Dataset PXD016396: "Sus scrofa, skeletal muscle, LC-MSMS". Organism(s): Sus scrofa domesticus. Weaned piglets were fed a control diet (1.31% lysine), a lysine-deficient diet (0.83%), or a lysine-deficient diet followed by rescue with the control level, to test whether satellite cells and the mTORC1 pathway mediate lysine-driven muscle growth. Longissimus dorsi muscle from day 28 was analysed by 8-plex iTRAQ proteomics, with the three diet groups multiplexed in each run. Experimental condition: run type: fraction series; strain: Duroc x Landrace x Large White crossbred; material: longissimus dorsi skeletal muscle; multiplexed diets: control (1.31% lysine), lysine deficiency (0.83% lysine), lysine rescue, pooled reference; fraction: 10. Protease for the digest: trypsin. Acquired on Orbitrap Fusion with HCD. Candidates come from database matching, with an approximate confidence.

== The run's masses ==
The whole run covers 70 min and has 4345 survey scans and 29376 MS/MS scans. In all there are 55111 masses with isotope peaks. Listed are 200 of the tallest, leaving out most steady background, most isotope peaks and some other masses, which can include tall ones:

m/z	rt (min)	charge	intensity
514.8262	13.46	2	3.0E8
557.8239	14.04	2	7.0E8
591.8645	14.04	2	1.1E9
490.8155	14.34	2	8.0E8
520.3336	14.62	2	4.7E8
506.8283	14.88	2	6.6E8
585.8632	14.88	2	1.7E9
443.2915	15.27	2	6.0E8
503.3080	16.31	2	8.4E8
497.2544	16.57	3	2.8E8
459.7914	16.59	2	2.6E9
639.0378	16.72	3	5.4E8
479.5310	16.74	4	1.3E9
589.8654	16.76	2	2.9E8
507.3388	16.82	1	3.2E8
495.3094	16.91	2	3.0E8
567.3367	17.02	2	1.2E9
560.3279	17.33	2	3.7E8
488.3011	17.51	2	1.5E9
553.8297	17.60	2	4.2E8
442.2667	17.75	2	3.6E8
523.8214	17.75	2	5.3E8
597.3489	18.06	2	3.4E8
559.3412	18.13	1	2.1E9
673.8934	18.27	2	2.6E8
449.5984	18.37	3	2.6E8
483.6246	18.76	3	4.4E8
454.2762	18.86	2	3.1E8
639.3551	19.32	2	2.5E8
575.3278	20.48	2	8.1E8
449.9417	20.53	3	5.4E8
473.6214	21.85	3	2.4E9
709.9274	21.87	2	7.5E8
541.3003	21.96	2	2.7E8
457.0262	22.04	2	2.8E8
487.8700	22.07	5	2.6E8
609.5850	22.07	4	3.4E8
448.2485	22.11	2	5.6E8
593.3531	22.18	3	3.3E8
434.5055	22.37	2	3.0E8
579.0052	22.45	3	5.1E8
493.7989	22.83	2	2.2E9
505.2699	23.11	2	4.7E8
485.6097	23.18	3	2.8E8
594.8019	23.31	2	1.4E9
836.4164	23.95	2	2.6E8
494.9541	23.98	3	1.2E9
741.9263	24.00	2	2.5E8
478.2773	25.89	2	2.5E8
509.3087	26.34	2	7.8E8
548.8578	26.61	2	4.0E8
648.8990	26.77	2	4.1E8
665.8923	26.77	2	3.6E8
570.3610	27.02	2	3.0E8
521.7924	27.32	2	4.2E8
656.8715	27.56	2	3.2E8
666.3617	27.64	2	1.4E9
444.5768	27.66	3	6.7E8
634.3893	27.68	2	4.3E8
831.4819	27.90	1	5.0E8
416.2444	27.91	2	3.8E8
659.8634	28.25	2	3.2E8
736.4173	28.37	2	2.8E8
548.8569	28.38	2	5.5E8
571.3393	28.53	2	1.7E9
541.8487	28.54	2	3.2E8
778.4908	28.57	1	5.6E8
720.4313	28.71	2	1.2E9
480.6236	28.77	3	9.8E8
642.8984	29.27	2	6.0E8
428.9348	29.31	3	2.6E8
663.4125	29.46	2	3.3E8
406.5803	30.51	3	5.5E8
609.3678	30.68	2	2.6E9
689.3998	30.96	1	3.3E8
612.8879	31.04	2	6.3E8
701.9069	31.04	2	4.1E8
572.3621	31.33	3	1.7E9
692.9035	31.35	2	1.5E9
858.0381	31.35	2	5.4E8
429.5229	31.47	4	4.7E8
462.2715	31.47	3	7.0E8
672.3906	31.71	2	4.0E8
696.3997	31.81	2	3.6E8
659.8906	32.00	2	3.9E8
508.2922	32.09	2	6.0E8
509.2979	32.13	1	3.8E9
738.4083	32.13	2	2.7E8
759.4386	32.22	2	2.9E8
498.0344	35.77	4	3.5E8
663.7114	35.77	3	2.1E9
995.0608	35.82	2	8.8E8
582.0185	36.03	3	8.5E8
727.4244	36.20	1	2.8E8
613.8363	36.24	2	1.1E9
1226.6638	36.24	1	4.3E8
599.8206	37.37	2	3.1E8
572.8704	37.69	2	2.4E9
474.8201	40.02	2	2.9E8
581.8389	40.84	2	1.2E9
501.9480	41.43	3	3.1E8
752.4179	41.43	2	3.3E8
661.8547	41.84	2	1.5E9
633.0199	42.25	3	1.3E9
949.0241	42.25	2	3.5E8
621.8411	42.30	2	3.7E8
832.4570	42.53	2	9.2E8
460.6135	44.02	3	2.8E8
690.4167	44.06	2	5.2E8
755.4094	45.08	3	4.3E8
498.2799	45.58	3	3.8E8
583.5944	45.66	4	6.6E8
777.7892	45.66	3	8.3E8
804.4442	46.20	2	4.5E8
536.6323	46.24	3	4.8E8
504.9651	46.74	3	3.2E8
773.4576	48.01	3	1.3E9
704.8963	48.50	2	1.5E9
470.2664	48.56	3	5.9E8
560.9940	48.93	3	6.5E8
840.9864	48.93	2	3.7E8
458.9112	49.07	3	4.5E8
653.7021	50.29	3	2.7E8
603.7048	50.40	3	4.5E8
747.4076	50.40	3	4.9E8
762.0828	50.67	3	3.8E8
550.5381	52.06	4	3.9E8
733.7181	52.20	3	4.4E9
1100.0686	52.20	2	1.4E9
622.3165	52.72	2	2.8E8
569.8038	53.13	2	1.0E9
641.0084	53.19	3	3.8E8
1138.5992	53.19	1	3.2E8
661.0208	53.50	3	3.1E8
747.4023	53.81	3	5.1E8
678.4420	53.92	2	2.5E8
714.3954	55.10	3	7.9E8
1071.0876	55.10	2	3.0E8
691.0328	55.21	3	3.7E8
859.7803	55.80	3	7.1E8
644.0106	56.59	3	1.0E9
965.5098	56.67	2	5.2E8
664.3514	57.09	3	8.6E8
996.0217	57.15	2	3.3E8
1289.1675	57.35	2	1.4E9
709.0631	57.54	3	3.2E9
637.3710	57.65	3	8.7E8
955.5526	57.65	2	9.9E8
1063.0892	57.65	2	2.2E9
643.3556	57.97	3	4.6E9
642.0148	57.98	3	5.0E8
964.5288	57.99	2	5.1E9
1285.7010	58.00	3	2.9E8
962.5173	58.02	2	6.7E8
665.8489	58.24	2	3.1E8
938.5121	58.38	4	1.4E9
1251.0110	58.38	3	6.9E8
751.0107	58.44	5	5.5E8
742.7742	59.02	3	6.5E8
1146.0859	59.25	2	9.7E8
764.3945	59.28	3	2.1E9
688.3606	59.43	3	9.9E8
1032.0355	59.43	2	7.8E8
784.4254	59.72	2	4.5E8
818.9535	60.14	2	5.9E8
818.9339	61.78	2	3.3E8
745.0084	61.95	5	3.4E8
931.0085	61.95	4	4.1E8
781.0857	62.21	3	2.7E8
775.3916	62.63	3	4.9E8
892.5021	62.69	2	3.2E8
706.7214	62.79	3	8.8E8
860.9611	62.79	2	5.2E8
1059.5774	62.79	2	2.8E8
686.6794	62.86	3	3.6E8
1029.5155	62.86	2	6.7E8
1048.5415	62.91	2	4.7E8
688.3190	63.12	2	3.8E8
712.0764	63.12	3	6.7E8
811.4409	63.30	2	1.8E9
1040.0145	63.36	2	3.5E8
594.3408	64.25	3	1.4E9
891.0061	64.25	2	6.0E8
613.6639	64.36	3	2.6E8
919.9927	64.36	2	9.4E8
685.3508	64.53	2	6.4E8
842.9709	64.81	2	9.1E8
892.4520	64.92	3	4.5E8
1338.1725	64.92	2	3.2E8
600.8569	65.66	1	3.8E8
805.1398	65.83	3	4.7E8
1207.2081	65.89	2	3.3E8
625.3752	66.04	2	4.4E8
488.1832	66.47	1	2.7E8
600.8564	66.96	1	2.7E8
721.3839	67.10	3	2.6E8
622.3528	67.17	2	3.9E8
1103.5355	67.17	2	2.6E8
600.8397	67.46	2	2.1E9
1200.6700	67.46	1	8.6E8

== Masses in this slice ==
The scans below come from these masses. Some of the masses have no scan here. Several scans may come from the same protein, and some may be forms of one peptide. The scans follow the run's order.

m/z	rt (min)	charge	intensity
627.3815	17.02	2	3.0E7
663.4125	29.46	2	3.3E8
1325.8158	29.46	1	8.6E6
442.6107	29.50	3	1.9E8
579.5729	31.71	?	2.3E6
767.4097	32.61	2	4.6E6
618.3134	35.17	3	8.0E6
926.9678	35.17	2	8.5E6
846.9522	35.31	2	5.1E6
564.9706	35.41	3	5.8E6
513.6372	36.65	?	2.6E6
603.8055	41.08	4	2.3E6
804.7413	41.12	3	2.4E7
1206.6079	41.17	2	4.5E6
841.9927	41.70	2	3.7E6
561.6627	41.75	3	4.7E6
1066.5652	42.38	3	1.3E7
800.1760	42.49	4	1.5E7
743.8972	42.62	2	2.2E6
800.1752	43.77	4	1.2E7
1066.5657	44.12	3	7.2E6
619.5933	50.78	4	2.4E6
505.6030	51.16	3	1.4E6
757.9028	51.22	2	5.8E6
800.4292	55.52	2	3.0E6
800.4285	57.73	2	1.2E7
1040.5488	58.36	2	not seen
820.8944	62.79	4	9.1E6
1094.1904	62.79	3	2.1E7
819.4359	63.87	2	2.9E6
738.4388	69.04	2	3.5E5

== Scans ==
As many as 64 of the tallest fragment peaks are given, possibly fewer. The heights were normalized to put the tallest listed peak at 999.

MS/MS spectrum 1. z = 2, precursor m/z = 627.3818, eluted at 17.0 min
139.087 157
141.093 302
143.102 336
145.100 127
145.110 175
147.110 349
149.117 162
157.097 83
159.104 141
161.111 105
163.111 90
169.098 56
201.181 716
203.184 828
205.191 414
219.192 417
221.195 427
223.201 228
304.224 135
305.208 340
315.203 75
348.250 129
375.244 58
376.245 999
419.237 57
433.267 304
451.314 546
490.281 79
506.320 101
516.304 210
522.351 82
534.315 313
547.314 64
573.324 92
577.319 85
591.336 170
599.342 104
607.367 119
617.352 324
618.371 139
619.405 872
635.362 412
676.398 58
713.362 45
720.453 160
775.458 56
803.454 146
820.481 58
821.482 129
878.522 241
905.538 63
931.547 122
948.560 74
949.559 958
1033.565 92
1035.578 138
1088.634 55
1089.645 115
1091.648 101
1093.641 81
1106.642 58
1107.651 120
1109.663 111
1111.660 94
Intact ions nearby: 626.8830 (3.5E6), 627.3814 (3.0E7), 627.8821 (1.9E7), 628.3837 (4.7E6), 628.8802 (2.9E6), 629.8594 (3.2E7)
Hits:
#1 (itraq8)-AGTTPAK(itraq8): 0.99
Peak identities:
  376.25 b1
  619.41 y3
  451.31 y1
  635.36 b4
  617.35 b4-H2O
  534.32 b3
  433.27 b2
  878.52 y6
  516.30 b3-H2O
  720.45 y4
  803.45 b6
  618.37 p-H2O++
  348.25 a1
  607.37 a4
  506.32 a3
  522.35 y2
  775.46 a6

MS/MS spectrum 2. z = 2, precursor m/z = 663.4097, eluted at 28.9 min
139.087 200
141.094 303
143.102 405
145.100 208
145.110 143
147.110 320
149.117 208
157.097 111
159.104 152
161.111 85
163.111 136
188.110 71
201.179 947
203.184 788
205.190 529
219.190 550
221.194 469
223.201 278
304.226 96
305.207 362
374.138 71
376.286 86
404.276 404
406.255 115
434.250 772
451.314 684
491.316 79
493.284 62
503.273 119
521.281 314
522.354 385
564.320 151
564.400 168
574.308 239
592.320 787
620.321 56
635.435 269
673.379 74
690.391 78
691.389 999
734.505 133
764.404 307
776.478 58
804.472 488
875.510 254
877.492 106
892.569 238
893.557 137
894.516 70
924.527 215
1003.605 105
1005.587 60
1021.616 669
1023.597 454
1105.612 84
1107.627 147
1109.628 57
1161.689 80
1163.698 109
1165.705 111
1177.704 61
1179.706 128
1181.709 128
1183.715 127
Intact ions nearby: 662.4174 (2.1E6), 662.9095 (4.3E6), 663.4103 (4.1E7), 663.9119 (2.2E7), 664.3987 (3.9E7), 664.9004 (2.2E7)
Hits:
#1 (itraq8)-ESAVIAK(itraq8): 0.98
Peak identities:
  691.39 b4
  592.32 b3
  434.25 b1
  451.31 y1
  804.47 b5
  522.35 y2
  521.28 b2
  635.44 y3
  875.51 b6
  574.31 b3-H2O
  892.57 y6
  564.32 a3
  734.51 y4
  503.27 b2-H2O
  406.26 a1
  673.38 b4-H2O
  493.28 a2
  776.48 a5

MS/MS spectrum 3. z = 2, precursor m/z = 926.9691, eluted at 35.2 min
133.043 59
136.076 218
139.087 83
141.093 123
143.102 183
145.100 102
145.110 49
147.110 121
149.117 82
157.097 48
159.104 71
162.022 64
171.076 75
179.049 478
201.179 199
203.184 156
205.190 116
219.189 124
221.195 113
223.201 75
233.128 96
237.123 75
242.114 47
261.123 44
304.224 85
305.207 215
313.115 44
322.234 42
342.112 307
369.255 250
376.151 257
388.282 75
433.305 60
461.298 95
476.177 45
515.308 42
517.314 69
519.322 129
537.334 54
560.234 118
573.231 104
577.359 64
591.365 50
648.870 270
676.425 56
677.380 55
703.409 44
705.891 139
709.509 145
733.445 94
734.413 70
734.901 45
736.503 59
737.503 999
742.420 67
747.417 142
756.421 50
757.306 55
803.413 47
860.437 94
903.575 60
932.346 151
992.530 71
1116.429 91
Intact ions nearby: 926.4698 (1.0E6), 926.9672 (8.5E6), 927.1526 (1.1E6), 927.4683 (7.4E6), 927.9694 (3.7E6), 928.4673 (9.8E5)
Hits:
#1 (itraq8)-K(itraq8)PSPYDGGTYC(cam): 0.99
Peak identities:
  737.50 b1
  179.05 y1
  342.11 y2
  648.87 b6++
  376.15 int PYD
  136.08 immonium Y
  932.35 y8
  709.51 a1
  747.42 b9-H2O++
  705.89 b8++
  560.23 int PSPYD
  233.13 int PY-CO
  1116.43 y10
  903.58 b3-H2O
  133.04 immonium C(cam)
  677.38 b7++
  591.37 b5++
  756.42 b9++
  261.12 int PY

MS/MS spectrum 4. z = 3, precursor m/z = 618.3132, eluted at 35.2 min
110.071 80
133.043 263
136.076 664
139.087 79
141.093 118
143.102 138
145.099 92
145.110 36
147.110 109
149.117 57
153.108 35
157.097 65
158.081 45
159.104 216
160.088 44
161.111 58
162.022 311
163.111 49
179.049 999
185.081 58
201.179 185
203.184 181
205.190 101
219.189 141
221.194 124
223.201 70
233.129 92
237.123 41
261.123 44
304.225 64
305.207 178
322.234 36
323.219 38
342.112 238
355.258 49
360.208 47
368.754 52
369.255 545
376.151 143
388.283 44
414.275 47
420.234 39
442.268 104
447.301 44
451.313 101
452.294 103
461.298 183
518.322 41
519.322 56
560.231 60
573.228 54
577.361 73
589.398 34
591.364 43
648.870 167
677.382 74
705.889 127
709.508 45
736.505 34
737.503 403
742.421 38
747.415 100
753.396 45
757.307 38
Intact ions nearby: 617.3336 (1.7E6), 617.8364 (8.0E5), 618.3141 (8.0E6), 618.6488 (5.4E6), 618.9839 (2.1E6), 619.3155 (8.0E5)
The same neutral mass as scan 3, in a different charge state and at about the same time. Shared peaks include scan 3's b1, b5++, b6++, b7++, b8++, y1 and y2.
Hits:
#1 (itraq8)-K(itraq8)PSPYDGGTYC(cam): 0.99
Peak identities:
  179.05 y1
  136.08 immonium Y
  369.26 b1++
  737.50 b1
  133.04 immonium C(cam)
  342.11 y2
  461.30 b3++
  648.87 b6++
  376.15 int PYD
  705.89 b8++
  452.29 b3-H2O++
  747.42 b9-H2O++
  233.13 int PY-CO
  677.38 b7++
  560.23 int PSPYD
  709.51 a1
  261.12 int PY
  591.36 b5++

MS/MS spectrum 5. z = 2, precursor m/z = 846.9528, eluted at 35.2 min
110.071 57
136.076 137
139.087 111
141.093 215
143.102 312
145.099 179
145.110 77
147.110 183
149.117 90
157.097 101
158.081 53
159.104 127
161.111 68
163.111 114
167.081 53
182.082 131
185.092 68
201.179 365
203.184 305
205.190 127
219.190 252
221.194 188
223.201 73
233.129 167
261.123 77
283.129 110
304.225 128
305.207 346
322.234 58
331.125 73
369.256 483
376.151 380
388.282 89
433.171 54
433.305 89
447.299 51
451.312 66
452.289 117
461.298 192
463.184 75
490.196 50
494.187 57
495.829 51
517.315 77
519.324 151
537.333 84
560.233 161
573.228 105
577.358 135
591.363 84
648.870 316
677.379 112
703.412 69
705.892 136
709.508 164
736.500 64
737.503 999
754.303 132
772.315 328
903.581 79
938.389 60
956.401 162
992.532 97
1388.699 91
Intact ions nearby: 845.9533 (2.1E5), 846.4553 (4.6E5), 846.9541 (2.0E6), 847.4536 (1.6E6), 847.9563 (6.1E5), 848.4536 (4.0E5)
Compared with scan 4, the neutral mass is about 160.03 Da lighter. Shared peaks include scan 4's b1, b5++, b6++, b7++ and b8++. Moved by the same mass: that scan's y2 to 182.08 (y1 here).
Hits:
#1 (itraq8)-K(itraq8)PSPYDGGTY: 0.99
Peak identities:
  737.50 b1
  376.15 int PYD
  772.32 y7
  648.87 b6++
  709.51 a1
  956.40 y9
  560.23 int PSPYD
  136.08 immonium Y
  705.89 b8++
  754.30 y7-H2O
  182.08 y1
  677.38 b7++
  283.13 y2
  591.36 b5++
  903.58 b3-H2O
  463.18 int SPYD
  331.13 int DGGT
  938.39 y9-H2O
  494.19 y5-H2O
  433.17 int PYDG
  490.20 int PYDGG

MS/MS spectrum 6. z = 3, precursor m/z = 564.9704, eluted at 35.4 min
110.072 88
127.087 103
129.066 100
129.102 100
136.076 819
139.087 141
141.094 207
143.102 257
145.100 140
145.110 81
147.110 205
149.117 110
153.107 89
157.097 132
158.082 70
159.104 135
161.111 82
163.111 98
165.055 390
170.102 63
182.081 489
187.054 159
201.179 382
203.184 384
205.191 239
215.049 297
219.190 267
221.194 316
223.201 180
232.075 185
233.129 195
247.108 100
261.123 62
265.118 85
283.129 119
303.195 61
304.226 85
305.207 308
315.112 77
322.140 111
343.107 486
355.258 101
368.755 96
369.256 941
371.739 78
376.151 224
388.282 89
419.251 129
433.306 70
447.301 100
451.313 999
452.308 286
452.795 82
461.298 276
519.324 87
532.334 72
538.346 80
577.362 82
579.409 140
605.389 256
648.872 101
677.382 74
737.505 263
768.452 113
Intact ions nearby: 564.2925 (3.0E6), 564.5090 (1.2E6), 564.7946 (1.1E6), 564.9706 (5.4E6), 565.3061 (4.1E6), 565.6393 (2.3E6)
The same neutral mass as scan 5, at another charge and at about the same time. The peaks in common include that scan's b1, b6++, b7++, y1 and y2.
Hits:
#1 (itraq8)-K(itraq8)PSPYDGGTY: 0.99
Peak identities:
  369.26 b1++
  136.08 immonium Y
  182.08 y1
  461.30 b3++
  737.51 b1
  376.15 int PYD
  283.13 y2
  322.14 y3-H2O
  648.87 b6++
  265.12 y2-H2O
  452.80 b3-NH3++
  677.38 b7++

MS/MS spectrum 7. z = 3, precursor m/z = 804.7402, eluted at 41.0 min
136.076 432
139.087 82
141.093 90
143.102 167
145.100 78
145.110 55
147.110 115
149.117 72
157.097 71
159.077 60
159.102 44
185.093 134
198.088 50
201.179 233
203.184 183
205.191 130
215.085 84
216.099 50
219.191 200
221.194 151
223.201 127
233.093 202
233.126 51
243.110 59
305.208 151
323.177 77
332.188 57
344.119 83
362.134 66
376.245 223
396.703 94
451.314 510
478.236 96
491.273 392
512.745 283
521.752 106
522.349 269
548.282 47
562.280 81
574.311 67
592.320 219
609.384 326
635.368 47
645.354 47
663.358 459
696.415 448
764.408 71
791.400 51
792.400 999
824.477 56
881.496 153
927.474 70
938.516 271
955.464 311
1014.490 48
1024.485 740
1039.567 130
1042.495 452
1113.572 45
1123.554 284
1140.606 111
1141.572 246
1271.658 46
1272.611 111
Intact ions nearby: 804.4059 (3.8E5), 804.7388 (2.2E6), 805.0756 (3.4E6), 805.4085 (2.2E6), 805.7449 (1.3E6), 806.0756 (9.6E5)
Hits:
#1 (itraq8)-ADTAEYSVMTTGGQSSAK(itraq8): 0.99
Peak identities:
  792.40 b5
  1024.49 b7-H2O
  451.31 y1
  663.36 b4
  1042.50 b7
  696.42 y4
  136.08 immonium Y
  491.27 b2
  609.38 y3
  955.46 b6
  1123.55 b8-H2O
  938.52 y7
  522.35 y2
  1141.57 b8
  376.25 b1
  592.32 b3
  233.09 int MT
  881.50 y6
  305.21 cleaved tag
  1039.57 y8
  1140.61 y9
  1272.61 b9
  215.09 int MT-H2O
  764.41 a5
  927.47 a6
  574.31 b3-H2O
  159.08 int TG
  243.11 int GGQ
  824.48 y5
  645.35 b4-H2O
  1271.66 y10
  1113.57 a8

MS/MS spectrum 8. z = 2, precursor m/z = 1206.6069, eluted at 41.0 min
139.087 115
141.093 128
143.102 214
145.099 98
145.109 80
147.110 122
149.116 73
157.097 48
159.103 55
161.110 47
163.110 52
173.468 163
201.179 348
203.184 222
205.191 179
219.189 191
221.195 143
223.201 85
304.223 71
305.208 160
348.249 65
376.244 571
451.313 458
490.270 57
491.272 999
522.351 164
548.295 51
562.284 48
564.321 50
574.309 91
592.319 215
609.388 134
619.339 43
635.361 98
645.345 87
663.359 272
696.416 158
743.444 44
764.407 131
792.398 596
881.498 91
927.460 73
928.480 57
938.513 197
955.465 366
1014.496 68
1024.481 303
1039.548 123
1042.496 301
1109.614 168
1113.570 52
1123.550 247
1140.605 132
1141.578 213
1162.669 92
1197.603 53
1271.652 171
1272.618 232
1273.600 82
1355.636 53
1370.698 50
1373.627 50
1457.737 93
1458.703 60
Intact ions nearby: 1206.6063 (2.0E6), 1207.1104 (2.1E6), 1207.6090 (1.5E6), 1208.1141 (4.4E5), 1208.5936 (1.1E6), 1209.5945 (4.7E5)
The same neutral mass as scan 7, in a different charge state and at about the same time. Recurring here: that scan's y2, y3, y4, y6, y7, y8, y9 and y10.
Hits:
#1 (itraq8)-ADTAEYSVMTTGGQSSAK(itraq8): 0.99
Peak identities:
  491.27 b2
  792.40 b5
  376.24 b1
  451.31 y1
  955.47 b6
  1024.48 b7-H2O
  1042.50 b7
  663.36 b4
  1123.55 b8-H2O
  1272.62 b9
  592.32 b3
  1141.58 b8
  938.51 y7
  1271.65 y10
  522.35 y2
  305.21 cleaved tag
  696.42 y4
  609.39 y3
  1140.61 y9
  764.41 a5
  1039.55 y8
  635.36 a4
  1457.74 y12
  574.31 b3-H2O
  881.50 y6
  645.35 b4-H2O
  927.46 a6
  1014.50 a7
  348.25 a1
  1197.60 p-H2O++
  1355.64 b10-H2O
  1113.57 a8
  564.32 a3
  1370.70 y11
  1373.63 b10
  562.28 y9-NH3++

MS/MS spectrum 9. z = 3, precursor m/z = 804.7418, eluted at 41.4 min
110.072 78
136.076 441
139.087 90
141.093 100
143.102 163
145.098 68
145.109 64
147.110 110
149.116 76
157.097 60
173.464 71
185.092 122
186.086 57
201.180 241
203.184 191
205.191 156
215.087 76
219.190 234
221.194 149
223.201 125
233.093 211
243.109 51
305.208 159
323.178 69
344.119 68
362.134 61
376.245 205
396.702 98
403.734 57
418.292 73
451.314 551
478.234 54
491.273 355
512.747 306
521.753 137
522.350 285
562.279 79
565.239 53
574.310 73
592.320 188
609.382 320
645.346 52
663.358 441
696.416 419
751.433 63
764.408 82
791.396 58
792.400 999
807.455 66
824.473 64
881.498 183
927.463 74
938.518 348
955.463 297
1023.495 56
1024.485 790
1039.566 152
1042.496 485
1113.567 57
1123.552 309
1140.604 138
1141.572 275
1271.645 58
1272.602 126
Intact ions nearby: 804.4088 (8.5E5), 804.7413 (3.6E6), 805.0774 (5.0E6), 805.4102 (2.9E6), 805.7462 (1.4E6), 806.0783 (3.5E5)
Same neutral mass as scan 8, at another charge and at about the same time. Shared peaks include scan 8's y2, y3, y4, y6, y7, y8, y9 and y10.
Hits:
#1 (itraq8)-ADTAEYSVMTTGGQSSAK(itraq8): 0.99
Peak identities:
  792.40 b5
  1024.49 b7-H2O
  451.31 y1
  1042.50 b7
  136.08 immonium Y
  663.36 b4
  696.42 y4
  491.27 b2
  938.52 y7
  609.38 y3
  1123.55 b8-H2O
  955.46 b6
  522.35 y2
  1141.57 b8
  233.09 int MT
  376.25 b1
  592.32 b3
  881.50 y6
  1039.57 y8
  1140.60 y9
  1272.60 b9
  764.41 a5
  927.46 a6
  574.31 b3-H2O
  807.46 y5-NH3
  824.47 y5
  1271.65 y10
  186.09 int GQ
  403.73 y5-H2O++
  1113.57 a8
  645.35 b4-H2O
  243.11 int GGQ

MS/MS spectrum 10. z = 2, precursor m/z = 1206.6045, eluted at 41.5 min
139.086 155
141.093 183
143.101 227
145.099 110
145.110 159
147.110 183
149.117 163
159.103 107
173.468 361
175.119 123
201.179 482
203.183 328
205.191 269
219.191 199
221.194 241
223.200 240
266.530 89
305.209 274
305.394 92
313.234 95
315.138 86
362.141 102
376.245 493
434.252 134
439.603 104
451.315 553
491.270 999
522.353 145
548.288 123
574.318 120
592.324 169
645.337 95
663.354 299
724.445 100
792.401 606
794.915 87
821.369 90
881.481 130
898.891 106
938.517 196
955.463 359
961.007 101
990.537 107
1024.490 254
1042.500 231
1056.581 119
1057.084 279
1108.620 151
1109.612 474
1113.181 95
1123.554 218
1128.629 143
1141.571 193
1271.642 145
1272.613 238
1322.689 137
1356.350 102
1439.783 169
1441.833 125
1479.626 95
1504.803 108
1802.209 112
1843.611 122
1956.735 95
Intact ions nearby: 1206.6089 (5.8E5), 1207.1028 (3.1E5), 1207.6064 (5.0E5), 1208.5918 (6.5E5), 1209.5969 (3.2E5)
Same neutral mass as scan 7, at another charge. The peaks in common include scan 7's b6, b7, b8, b9, y1, y2, y7 and y10.
Hits:
#1 (itraq8)-ADTAEYSVMTTGGQSSAK(itraq8): 0.99
Peak identities:
  491.27 b2
  792.40 b5
  451.32 y1
  376.25 b1
  955.46 b6
  663.35 b4
  305.21 cleaved tag
  1024.49 b7-H2O
  1272.61 b9
  1042.50 b7
  1123.55 b8-H2O
  938.52 y7
  1141.57 b8
  592.32 b3
  1271.64 y10
  522.35 y2
  574.32 b3-H2O

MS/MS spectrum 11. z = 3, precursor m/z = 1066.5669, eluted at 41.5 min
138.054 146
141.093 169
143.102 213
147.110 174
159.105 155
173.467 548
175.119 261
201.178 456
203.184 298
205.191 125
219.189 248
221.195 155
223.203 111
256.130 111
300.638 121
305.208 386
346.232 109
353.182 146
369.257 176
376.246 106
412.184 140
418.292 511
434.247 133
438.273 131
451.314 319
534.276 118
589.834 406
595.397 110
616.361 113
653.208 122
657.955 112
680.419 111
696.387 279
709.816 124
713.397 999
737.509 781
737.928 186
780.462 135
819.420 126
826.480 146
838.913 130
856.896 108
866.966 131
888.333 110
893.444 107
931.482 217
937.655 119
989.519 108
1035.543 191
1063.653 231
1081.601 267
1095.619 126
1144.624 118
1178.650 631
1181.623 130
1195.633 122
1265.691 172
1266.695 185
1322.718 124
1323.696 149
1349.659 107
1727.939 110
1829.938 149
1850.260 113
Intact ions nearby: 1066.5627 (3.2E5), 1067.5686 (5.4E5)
Hits:
#1 (itraq8)-K(itraq8)PGTAPAQDEEEASPPSALPPGLSSR: 0.90
Peak identities:
  713.40 y7
  737.51 b1
  1178.65 y12
  589.83 y12++
  1081.60 y11
  175.12 y1
  1063.65 b5
  931.48 b12++
  737.93 b9++
  1266.70 y13 M+1
  369.26 b1++
  1265.69 y13
  353.18 int ASPP
  826.48 y8
  412.18 int PAQD
  866.97 b11++
  256.13 int PGT
  680.42 b8++

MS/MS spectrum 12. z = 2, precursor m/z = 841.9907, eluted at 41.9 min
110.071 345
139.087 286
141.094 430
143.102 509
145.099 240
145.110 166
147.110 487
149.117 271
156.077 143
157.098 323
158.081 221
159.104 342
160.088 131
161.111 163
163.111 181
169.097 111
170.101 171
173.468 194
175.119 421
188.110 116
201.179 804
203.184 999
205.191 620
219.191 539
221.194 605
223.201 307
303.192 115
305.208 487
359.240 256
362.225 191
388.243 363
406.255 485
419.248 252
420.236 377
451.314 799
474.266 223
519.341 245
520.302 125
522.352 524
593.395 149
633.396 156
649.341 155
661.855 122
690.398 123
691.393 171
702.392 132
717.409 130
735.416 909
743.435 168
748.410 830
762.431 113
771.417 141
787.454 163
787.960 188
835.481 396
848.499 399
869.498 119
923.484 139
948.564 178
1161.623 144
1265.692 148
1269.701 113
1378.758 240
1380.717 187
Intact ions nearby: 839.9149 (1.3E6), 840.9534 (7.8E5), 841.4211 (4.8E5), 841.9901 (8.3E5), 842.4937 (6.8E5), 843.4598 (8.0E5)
Hits:
#1 (itraq8)-TITDLPTDAK(itraq8): 0.99
Peak identities:
  735.42 b4
  451.31 y1
  522.35 y2
  406.26 b1
  848.50 b5
  835.48 y5
  519.34 b2
  948.56 y6
  1161.62 b8
  717.41 b4-H2O

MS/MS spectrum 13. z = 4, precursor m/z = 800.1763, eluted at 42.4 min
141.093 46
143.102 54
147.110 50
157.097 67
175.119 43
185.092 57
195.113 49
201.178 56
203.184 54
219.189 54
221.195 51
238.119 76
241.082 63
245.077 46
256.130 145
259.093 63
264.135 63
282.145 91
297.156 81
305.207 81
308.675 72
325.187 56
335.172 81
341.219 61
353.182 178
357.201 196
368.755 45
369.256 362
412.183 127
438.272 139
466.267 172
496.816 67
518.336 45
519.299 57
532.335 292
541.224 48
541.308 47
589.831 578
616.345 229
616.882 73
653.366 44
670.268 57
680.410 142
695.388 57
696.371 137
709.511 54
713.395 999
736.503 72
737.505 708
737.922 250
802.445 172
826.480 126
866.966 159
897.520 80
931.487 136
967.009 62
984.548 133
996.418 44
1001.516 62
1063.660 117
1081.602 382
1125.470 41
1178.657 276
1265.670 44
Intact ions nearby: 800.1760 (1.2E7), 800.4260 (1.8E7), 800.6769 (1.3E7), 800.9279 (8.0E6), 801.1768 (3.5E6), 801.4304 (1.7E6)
Same neutral mass as scan 11, in a different charge state. Recurring here: that scan's b12++, y1, y7, y8, y11, y12, y12++ and y13.
Hits:
#1 (itraq8)-K(itraq8)PGTAPAQDEEEASPPSALPPGLSSR: 0.99
Peak identities:
  713.40 y7
  737.51 b1
  589.83 y12++
  1081.60 y11
  369.26 b1++
  532.34 b5++
  1178.66 y12
  737.92 b9++
  616.35 y6
  357.20 y7++
  353.18 int ASPP
  466.27 int PPSAL
  802.45 b10++
  866.97 b11++
  256.13 int PGT
  680.41 b8++
  696.37 y7-NH3
  931.49 b12++
  984.55 y10
  412.18 int PAQD
  826.48 y8
  1063.66 b5
  282.15 int SPP
  297.16 int PAQ
  897.52 y9
  238.12 int PGT-H2O
  308.68 y6++
  157.10 int SP-CO
  496.82 b4++
  264.14 int SPP-H2O
  241.08 int EE-H2O
  259.09 int EE
  967.01 b13++
  1001.52 b14-H2O++
  185.09 int SP
  695.39 y7-H2O
  670.27 int PAQDEE
  709.51 a1
  195.11 int PP
  541.22 int PAQDE
  541.31 y11++
  245.08 int DE
  1265.67 y13
  175.12 y1

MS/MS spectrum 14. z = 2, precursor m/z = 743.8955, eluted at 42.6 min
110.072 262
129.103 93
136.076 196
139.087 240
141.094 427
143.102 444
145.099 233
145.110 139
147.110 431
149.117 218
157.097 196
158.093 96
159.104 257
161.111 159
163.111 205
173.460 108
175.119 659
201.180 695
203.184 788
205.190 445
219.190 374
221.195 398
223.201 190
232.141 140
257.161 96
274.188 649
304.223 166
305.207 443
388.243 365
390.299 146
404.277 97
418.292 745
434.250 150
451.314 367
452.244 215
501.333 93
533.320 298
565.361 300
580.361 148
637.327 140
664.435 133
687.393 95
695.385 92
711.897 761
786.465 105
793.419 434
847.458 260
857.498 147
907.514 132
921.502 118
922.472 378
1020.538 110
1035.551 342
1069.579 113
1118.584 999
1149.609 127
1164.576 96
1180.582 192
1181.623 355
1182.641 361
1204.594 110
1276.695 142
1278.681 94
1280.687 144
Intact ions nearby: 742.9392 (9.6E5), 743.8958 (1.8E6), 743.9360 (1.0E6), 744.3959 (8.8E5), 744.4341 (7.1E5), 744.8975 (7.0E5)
Hits:
#1 (itraq8)-M(ox)IEGVAYEVR: 0.99
Peak identities:
  711.90 p-CH4SO++
  175.12 y1
  274.19 y2
  793.42 y7
  922.47 y8
  1035.55 y9
  452.24 b1
  136.08 immonium Y
  637.33 y5
  1149.61 b8-CH4SO
  921.50 b6
  786.47 b5-CH4SO
  257.16 y2-NH3
  158.09 y1-NH3
  501.33 b2-CH4SO

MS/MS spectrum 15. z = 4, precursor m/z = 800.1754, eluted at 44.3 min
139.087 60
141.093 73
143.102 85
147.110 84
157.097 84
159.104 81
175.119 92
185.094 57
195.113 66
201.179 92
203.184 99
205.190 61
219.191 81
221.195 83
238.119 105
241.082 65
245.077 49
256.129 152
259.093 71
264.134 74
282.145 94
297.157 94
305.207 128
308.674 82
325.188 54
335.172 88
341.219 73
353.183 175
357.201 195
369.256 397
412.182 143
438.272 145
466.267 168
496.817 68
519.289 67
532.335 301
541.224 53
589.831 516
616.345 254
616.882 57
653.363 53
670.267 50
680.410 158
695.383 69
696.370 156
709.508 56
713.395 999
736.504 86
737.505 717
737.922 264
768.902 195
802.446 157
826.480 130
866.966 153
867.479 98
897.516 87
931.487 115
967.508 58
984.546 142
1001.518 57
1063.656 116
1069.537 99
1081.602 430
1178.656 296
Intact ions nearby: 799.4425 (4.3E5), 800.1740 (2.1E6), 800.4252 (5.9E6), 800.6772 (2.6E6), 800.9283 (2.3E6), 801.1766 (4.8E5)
The same precursor as scan 13, but 2 min later. Recurring here: that scan's y7, y7++, y8, y9, y10, y11, y12 and y12++.
Hits:
#1 (itraq8)-K(itraq8)PGTAPAQDEEEASPPSALPPGLSSR: 0.99
Peak identities:
  713.40 y7
  737.51 b1
  589.83 y12++
  1081.60 y11
  369.26 b1++
  532.34 b5++
  1178.66 y12
  737.92 b9++
  616.35 y6
  357.20 y7++
  353.18 int ASPP
  466.27 int PPSAL
  680.41 b8++
  802.45 b10++
  696.37 y7-NH3
  866.97 b11++
  256.13 int PGT
  412.18 int PAQD
  984.55 y10
  826.48 y8
  1063.66 b5
  931.49 b12++
  238.12 int PGT-H2O
  282.15 int SPP
  297.16 int PAQ
  175.12 y1
  897.52 y9
  157.10 int SP-CO
  308.67 y6++
  264.13 int SPP-H2O
  259.09 int EE
  695.38 y7-H2O
  496.82 b4++
  519.29 y5
  195.11 int PP
  241.08 int EE-H2O
  967.51 y10-NH3
  185.09 int SP
  1001.52 b14-H2O++
  709.51 a1
  541.22 int PAQDE
  670.27 int PAQDEE
  245.08 int DE

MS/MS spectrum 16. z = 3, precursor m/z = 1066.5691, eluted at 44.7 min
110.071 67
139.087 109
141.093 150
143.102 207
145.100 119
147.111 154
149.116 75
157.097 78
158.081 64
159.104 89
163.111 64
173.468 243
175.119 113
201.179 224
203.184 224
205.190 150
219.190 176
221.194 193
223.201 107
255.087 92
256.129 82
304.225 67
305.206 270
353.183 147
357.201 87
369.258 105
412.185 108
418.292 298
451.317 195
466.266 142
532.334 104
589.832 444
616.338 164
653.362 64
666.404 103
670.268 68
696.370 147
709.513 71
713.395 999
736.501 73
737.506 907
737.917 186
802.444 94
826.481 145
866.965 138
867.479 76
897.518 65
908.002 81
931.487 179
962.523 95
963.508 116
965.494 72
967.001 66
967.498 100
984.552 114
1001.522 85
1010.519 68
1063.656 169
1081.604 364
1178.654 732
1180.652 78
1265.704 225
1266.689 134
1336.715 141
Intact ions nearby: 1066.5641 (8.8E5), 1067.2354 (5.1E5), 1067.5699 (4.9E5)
The same precursor as scan 11, but 3 min later. The peaks in common include scan 11's b12++, y1, y7, y8, y11, y12, y12++ and y13.
Hits:
#1 (itraq8)-K(itraq8)PGTAPAQDEEEASPPSALPPGLSSR: 0.99
Peak identities:
  713.40 y7
  737.51 b1
  1178.65 y12
  589.83 y12++
  1081.60 y11
  1265.70 y13
  737.92 b9++
  931.49 b12++
  1063.66 b5
  616.34 y6
  696.37 y7-NH3
  353.18 int ASPP
  826.48 y8
  466.27 int PPSAL
  1336.72 y14
  866.97 b11++
  984.55 y10
  175.12 y1
  369.26 b1++
  532.33 b5++
  967.50 b13++ M+1
  802.44 b10++
  357.20 y7++
  1001.52 b14-H2O++
  256.13 int PGT
  709.51 a1
  670.27 int PAQDEE
  1010.52 b14++
  967.00 b13++
  897.52 y9

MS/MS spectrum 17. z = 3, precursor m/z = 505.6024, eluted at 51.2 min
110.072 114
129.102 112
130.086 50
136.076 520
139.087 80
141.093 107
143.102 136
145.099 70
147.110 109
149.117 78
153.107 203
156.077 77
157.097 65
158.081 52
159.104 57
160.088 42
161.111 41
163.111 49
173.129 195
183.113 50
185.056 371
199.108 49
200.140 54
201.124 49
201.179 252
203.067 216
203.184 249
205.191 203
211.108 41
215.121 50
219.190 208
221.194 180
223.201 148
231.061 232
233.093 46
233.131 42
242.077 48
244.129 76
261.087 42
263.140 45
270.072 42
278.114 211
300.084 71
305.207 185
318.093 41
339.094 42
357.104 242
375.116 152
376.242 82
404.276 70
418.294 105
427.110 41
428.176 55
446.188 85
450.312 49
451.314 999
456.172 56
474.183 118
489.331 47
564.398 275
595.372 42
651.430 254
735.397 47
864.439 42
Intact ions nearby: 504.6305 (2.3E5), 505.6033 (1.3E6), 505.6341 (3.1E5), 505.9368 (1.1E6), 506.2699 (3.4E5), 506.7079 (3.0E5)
Hits:
#1 DDSGVYNISLK(itraq8): 0.99
Peak identities:
  451.31 y1
  136.08 immonium Y
  564.40 y2
  651.43 y3
  357.10 b4-H2O
  231.06 b2
  203.07 a2
  375.12 b4
  474.18 b5
  446.19 a5
  244.13 int SGV
  300.08 b3-H2O
  456.17 b5-H2O
  318.09 b3

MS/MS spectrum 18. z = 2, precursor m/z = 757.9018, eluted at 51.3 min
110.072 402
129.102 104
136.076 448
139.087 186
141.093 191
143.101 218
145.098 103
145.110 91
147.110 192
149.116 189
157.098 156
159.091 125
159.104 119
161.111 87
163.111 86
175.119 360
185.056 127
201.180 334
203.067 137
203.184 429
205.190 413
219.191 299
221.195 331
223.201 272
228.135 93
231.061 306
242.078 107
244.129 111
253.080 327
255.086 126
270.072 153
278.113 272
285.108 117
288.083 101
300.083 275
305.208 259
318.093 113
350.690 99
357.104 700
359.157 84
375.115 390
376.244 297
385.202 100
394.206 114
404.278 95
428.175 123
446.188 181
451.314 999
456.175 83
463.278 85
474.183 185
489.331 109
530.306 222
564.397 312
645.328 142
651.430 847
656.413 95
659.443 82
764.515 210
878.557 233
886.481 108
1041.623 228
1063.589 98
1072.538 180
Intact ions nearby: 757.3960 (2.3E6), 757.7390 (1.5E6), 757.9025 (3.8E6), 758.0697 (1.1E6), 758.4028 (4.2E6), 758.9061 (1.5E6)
Same neutral mass as scan 17, in a different charge state and at about the same time. Recurring here: scan 17's b2, b3, b4, b5, y1, y2 and y3.
Hits:
#1 DDSGVYNISLK(itraq8): 0.99
Peak identities:
  451.31 y1
  651.43 y3
  357.10 b4-H2O
  136.08 immonium Y
  375.12 b4
  564.40 y2
  231.06 b2
  300.08 b3-H2O
  878.56 y5
  1041.62 y6
  764.52 y4
  474.18 b5
  446.19 a5
  203.07 a2
  318.09 b3
  244.13 int SGV
  359.16 int DSGV
  456.18 b5-H2O

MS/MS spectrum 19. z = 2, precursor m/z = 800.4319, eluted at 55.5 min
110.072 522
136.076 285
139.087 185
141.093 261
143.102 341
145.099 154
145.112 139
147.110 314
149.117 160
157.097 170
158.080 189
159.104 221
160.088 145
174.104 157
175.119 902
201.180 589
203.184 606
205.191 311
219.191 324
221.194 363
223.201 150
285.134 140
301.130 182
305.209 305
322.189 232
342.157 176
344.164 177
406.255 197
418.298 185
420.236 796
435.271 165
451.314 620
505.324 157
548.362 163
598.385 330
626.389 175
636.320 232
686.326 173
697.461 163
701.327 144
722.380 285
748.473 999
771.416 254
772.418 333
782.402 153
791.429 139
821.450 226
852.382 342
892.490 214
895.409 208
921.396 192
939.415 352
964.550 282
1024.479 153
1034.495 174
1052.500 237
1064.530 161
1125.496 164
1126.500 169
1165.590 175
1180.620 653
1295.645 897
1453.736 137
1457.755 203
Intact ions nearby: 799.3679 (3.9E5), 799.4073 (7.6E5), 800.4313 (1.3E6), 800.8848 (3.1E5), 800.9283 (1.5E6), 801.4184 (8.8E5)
Hits:
#1 (itraq8)-N(deam)SETDSIIFIR: 0.99
Peak identities:
  748.47 y6
  175.12 y1
  1295.65 b9-NH3
  420.24 b1
  1180.62 y10
  939.42 b6
  852.38 b5
  964.55 y8
  1052.50 b7
  636.32 b3
  921.40 b6-H2O
  1165.59 b8
  1034.50 b7-H2O
  435.27 y3
  548.36 y4
  791.43 p-H2O++

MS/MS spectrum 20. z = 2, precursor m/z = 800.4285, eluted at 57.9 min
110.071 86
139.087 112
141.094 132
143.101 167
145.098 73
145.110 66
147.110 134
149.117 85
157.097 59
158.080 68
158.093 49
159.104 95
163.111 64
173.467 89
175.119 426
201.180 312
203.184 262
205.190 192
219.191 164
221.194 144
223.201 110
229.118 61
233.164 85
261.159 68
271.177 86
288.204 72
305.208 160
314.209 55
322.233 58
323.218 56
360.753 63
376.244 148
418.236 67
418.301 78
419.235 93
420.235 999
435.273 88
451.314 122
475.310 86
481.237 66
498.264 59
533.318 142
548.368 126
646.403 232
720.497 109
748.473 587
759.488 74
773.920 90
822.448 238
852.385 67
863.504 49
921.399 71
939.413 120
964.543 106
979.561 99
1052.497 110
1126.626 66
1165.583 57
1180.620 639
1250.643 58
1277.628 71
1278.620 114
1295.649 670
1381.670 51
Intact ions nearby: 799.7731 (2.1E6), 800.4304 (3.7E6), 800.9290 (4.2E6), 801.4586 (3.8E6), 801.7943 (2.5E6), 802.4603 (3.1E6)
Same precursor as scan 19, but 2 min later. The peaks in common include scan 19's b6, b7, b8, y1, y3, y6, y8 and y10.
Hits:
#1 (itraq8)-N(deam)SETDSIIFIR: 0.99
Peak identities:
  420.24 b1
  1295.65 b9-NH3
  1180.62 y10
  748.47 y6
  175.12 y1
  939.41 b6
  1052.50 b7
  964.54 y8
  435.27 y3
  271.18 y2-NH3
  233.16 int IF-CO
  288.20 y2
  921.40 b6-H2O
  261.16 int IF
  852.39 b5
  1165.58 b8
  314.21 int SII
  863.50 y7
  158.09 y1-NH3

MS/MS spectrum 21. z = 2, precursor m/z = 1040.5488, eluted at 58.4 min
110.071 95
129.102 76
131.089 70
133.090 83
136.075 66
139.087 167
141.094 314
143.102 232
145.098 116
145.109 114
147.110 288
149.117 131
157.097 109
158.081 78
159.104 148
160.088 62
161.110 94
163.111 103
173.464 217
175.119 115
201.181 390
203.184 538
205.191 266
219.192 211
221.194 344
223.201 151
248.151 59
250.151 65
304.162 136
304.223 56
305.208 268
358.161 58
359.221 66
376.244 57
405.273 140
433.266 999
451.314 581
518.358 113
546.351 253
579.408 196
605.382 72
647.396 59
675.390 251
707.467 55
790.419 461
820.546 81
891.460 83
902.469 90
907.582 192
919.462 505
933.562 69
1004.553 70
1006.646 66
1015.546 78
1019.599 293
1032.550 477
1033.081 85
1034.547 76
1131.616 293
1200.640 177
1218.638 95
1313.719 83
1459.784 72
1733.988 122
Hits:
#1 (itraq8)-QLEDTK(itraq8)AYC(cam)GER at M+2: 0.99
Peak identities:
  433.27 b1
  790.42 b4
  305.21 cleaved tag
  546.35 b2
  675.39 b3
  405.27 a1
  304.16 y2
  175.12 y1
  518.36 a2
  891.46 b5
  136.08 immonium Y
  647.40 a3

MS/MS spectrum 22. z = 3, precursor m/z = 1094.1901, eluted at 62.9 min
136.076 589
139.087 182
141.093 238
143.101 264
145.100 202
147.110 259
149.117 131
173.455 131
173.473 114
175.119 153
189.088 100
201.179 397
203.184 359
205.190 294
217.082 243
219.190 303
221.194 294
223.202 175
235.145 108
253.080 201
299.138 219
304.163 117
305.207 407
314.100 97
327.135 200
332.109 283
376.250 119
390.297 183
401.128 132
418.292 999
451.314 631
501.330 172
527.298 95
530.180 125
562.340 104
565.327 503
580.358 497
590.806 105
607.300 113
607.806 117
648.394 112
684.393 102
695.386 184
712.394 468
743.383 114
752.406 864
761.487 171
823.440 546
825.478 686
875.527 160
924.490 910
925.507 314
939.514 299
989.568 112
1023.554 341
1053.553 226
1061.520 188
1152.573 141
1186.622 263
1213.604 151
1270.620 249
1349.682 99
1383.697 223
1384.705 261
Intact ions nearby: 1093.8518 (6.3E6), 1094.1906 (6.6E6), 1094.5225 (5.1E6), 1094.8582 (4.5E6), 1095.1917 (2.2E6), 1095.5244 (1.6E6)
Hits:
#1 (itraq8)-IM(ox)FINNC(cam)GLTDDSEYYVTAGDEK(itraq8) at M+1: 0.99
Peak identities:
  418.29 b1
  924.49 y6
  752.41 y4
  825.48 b4
  451.31 y1
  136.08 immonium Y
  823.44 y5
  565.33 b2
  580.36 y2
  712.39 b3
  1023.55 y7
  939.51 b5
  332.11 int TDD
  1186.62 y8
  1384.71 b9 M+1
  1270.62 b8
  217.08 int TD
  1053.55 b6
  1383.70 b9
  695.39 y3
  390.30 a1
  501.33 b2-CH4SO
  875.53 b5-CH4SO
  1213.60 b7
  989.57 b6-CH4SO
  648.39 b3-CH4SO
  562.34 y2-H2O
  684.39 a3
  1349.68 y9

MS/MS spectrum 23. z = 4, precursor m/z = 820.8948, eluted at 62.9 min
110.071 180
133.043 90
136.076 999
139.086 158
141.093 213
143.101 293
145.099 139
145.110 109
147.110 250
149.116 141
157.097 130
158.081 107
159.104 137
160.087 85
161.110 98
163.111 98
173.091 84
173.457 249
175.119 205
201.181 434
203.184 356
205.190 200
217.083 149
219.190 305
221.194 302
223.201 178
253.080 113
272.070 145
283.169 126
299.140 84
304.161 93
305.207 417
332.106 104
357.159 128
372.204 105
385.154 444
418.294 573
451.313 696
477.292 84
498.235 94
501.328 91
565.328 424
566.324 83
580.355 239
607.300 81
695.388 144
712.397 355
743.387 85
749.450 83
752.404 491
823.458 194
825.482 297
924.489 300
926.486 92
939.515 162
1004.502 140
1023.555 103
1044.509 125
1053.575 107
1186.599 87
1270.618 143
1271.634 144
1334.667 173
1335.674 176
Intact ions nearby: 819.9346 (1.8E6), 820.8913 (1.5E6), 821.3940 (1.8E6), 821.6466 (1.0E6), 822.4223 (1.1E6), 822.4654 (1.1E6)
Hits:
#1 (itraq8)-IM(ox)FINNC(cam)GLTDDSEYYVTAGDEK(itraq8) at M+1: 0.99
Peak identities:
  136.08 immonium Y
  451.31 y1
  418.29 b1
  752.40 y4
  565.33 b2
  712.40 b3
  924.49 y6
  825.48 b4
  580.36 y2
  939.52 b5
  695.39 y3
  1270.62 b8
  1053.58 b6
  332.11 int TDD
  1023.56 y7
  501.33 b2-CH4SO
  133.04 immonium C(cam)

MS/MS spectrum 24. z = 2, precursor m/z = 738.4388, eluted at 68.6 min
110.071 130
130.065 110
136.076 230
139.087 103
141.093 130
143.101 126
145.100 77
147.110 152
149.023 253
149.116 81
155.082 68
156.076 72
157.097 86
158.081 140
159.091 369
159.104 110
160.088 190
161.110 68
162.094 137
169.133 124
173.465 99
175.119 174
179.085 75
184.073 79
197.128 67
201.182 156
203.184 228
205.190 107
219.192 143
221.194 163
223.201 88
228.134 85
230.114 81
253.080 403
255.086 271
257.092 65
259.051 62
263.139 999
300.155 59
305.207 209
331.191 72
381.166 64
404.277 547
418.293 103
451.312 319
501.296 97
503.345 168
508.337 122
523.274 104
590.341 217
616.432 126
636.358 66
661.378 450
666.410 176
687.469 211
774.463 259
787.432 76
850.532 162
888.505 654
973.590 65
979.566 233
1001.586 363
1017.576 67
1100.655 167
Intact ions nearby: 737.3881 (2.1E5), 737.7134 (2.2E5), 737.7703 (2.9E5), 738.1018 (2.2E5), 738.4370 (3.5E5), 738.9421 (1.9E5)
Hits:
#1 (itraq8)-VGEAINLVIPF: 0.99
Peak identities:
  263.14 y2
  888.51 b6
  404.28 b1
  661.38 b4
  1001.59 b7
  774.46 b5
  590.34 b3
  1100.66 b8
  973.59 a7

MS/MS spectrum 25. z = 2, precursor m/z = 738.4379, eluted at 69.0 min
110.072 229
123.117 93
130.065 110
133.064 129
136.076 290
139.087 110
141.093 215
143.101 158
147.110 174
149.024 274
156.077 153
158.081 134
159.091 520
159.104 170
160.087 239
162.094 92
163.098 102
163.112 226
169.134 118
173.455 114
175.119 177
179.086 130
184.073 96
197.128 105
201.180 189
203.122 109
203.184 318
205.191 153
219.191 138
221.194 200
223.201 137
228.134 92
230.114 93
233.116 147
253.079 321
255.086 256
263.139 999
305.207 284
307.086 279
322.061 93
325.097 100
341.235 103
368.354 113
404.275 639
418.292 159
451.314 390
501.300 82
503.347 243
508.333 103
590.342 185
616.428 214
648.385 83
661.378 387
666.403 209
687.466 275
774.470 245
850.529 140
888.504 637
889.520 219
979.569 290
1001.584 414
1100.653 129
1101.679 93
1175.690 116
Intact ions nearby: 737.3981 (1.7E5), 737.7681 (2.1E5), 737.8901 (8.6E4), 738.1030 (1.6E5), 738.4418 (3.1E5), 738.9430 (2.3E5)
Same precursor as scan 24 and at about the same time. Recurring here: that scan's b1, b3, b4, b5, b6, b7, b8 and y2.
Hits:
#1 (itraq8)-VGEAINLVIPF: 0.99
Peak identities:
  263.14 y2
  404.28 b1
  888.50 b6
  1001.58 b7
  661.38 b4
  774.47 b5
  590.34 b3
  1100.65 b8

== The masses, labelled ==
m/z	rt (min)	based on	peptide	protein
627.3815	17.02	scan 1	(itraq8)-AGTTPAK(itraq8)	MYBPC1
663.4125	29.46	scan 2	(itraq8)-ESAVIAK(itraq8)	MYBPC1
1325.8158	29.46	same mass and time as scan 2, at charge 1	(itraq8)-ESAVIAK(itraq8)	MYBPC1
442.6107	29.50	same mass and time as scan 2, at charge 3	(itraq8)-ESAVIAK(itraq8)	MYBPC1
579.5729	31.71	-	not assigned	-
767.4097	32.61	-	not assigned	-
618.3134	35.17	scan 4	(itraq8)-K(itraq8)PSPYDGGTYC(cam)	MYBPC1
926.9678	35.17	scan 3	(itraq8)-K(itraq8)PSPYDGGTYC(cam)	MYBPC1
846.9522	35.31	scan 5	(itraq8)-K(itraq8)PSPYDGGTY	MYBPC1
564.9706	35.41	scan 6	(itraq8)-K(itraq8)PSPYDGGTY	MYBPC1
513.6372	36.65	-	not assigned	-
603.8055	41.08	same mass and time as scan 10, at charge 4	(itraq8)-ADTAEYSVMTTGGQSSAK(itraq8)	MYBPC1
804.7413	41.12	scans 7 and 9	(itraq8)-ADTAEYSVMTTGGQSSAK(itraq8)	MYBPC1
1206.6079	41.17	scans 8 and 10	(itraq8)-ADTAEYSVMTTGGQSSAK(itraq8)	MYBPC1
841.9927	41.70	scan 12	(itraq8)-TITDLPTDAK(itraq8)	MYBPC1
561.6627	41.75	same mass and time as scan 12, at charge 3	(itraq8)-TITDLPTDAK(itraq8)	MYBPC1
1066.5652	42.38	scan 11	(itraq8)-K(itraq8)PGTAPAQDEEEASPPSALPPGLSSR	a variant or close relative of MYBPC1
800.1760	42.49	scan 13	(itraq8)-K(itraq8)PGTAPAQDEEEASPPSALPPGLSSR	a variant or close relative of MYBPC1
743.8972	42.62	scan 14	(itraq8)-M(ox)IEGVAYEVR	MYBPC1
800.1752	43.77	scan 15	(itraq8)-K(itraq8)PGTAPAQDEEEASPPSALPPGLSSR	a variant or close relative of MYBPC1
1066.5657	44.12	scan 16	(itraq8)-K(itraq8)PGTAPAQDEEEASPPSALPPGLSSR	a variant or close relative of MYBPC1
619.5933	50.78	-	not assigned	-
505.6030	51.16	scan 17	DDSGVYNISLK(itraq8)	MYBPC1
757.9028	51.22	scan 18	DDSGVYNISLK(itraq8)	MYBPC1
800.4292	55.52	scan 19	(itraq8)-N(deam)SETDSIIFIR	MYBPC1
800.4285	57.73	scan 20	(itraq8)-N(deam)SETDSIIFIR	MYBPC1
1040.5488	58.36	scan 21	(itraq8)-QLEDTK(itraq8)AYC(cam)GER at M+2	MYBPC1
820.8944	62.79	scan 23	(itraq8)-IM(ox)FINNC(cam)GLTDDSEYYVTAGDEK(itraq8) at M+1	MYBPC1
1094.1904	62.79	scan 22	(itraq8)-IM(ox)FINNC(cam)GLTDDSEYYVTAGDEK(itraq8) at M+1	MYBPC1
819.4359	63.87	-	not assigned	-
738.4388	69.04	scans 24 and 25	(itraq8)-VGEAINLVIPF	MYBPC1

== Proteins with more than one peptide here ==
- Scans 1, 2, 3, 4, 5, 6, 7, 8, 9, 10, 11, 12, 13, 14, 15, 16, 17, 18, 19, 20, 21, 22, 23, 24 and 25: 13 peptides of Myosin-binding protein C, slow-type (MYBPC1, A0A8D0UEV0) or of its close relatives.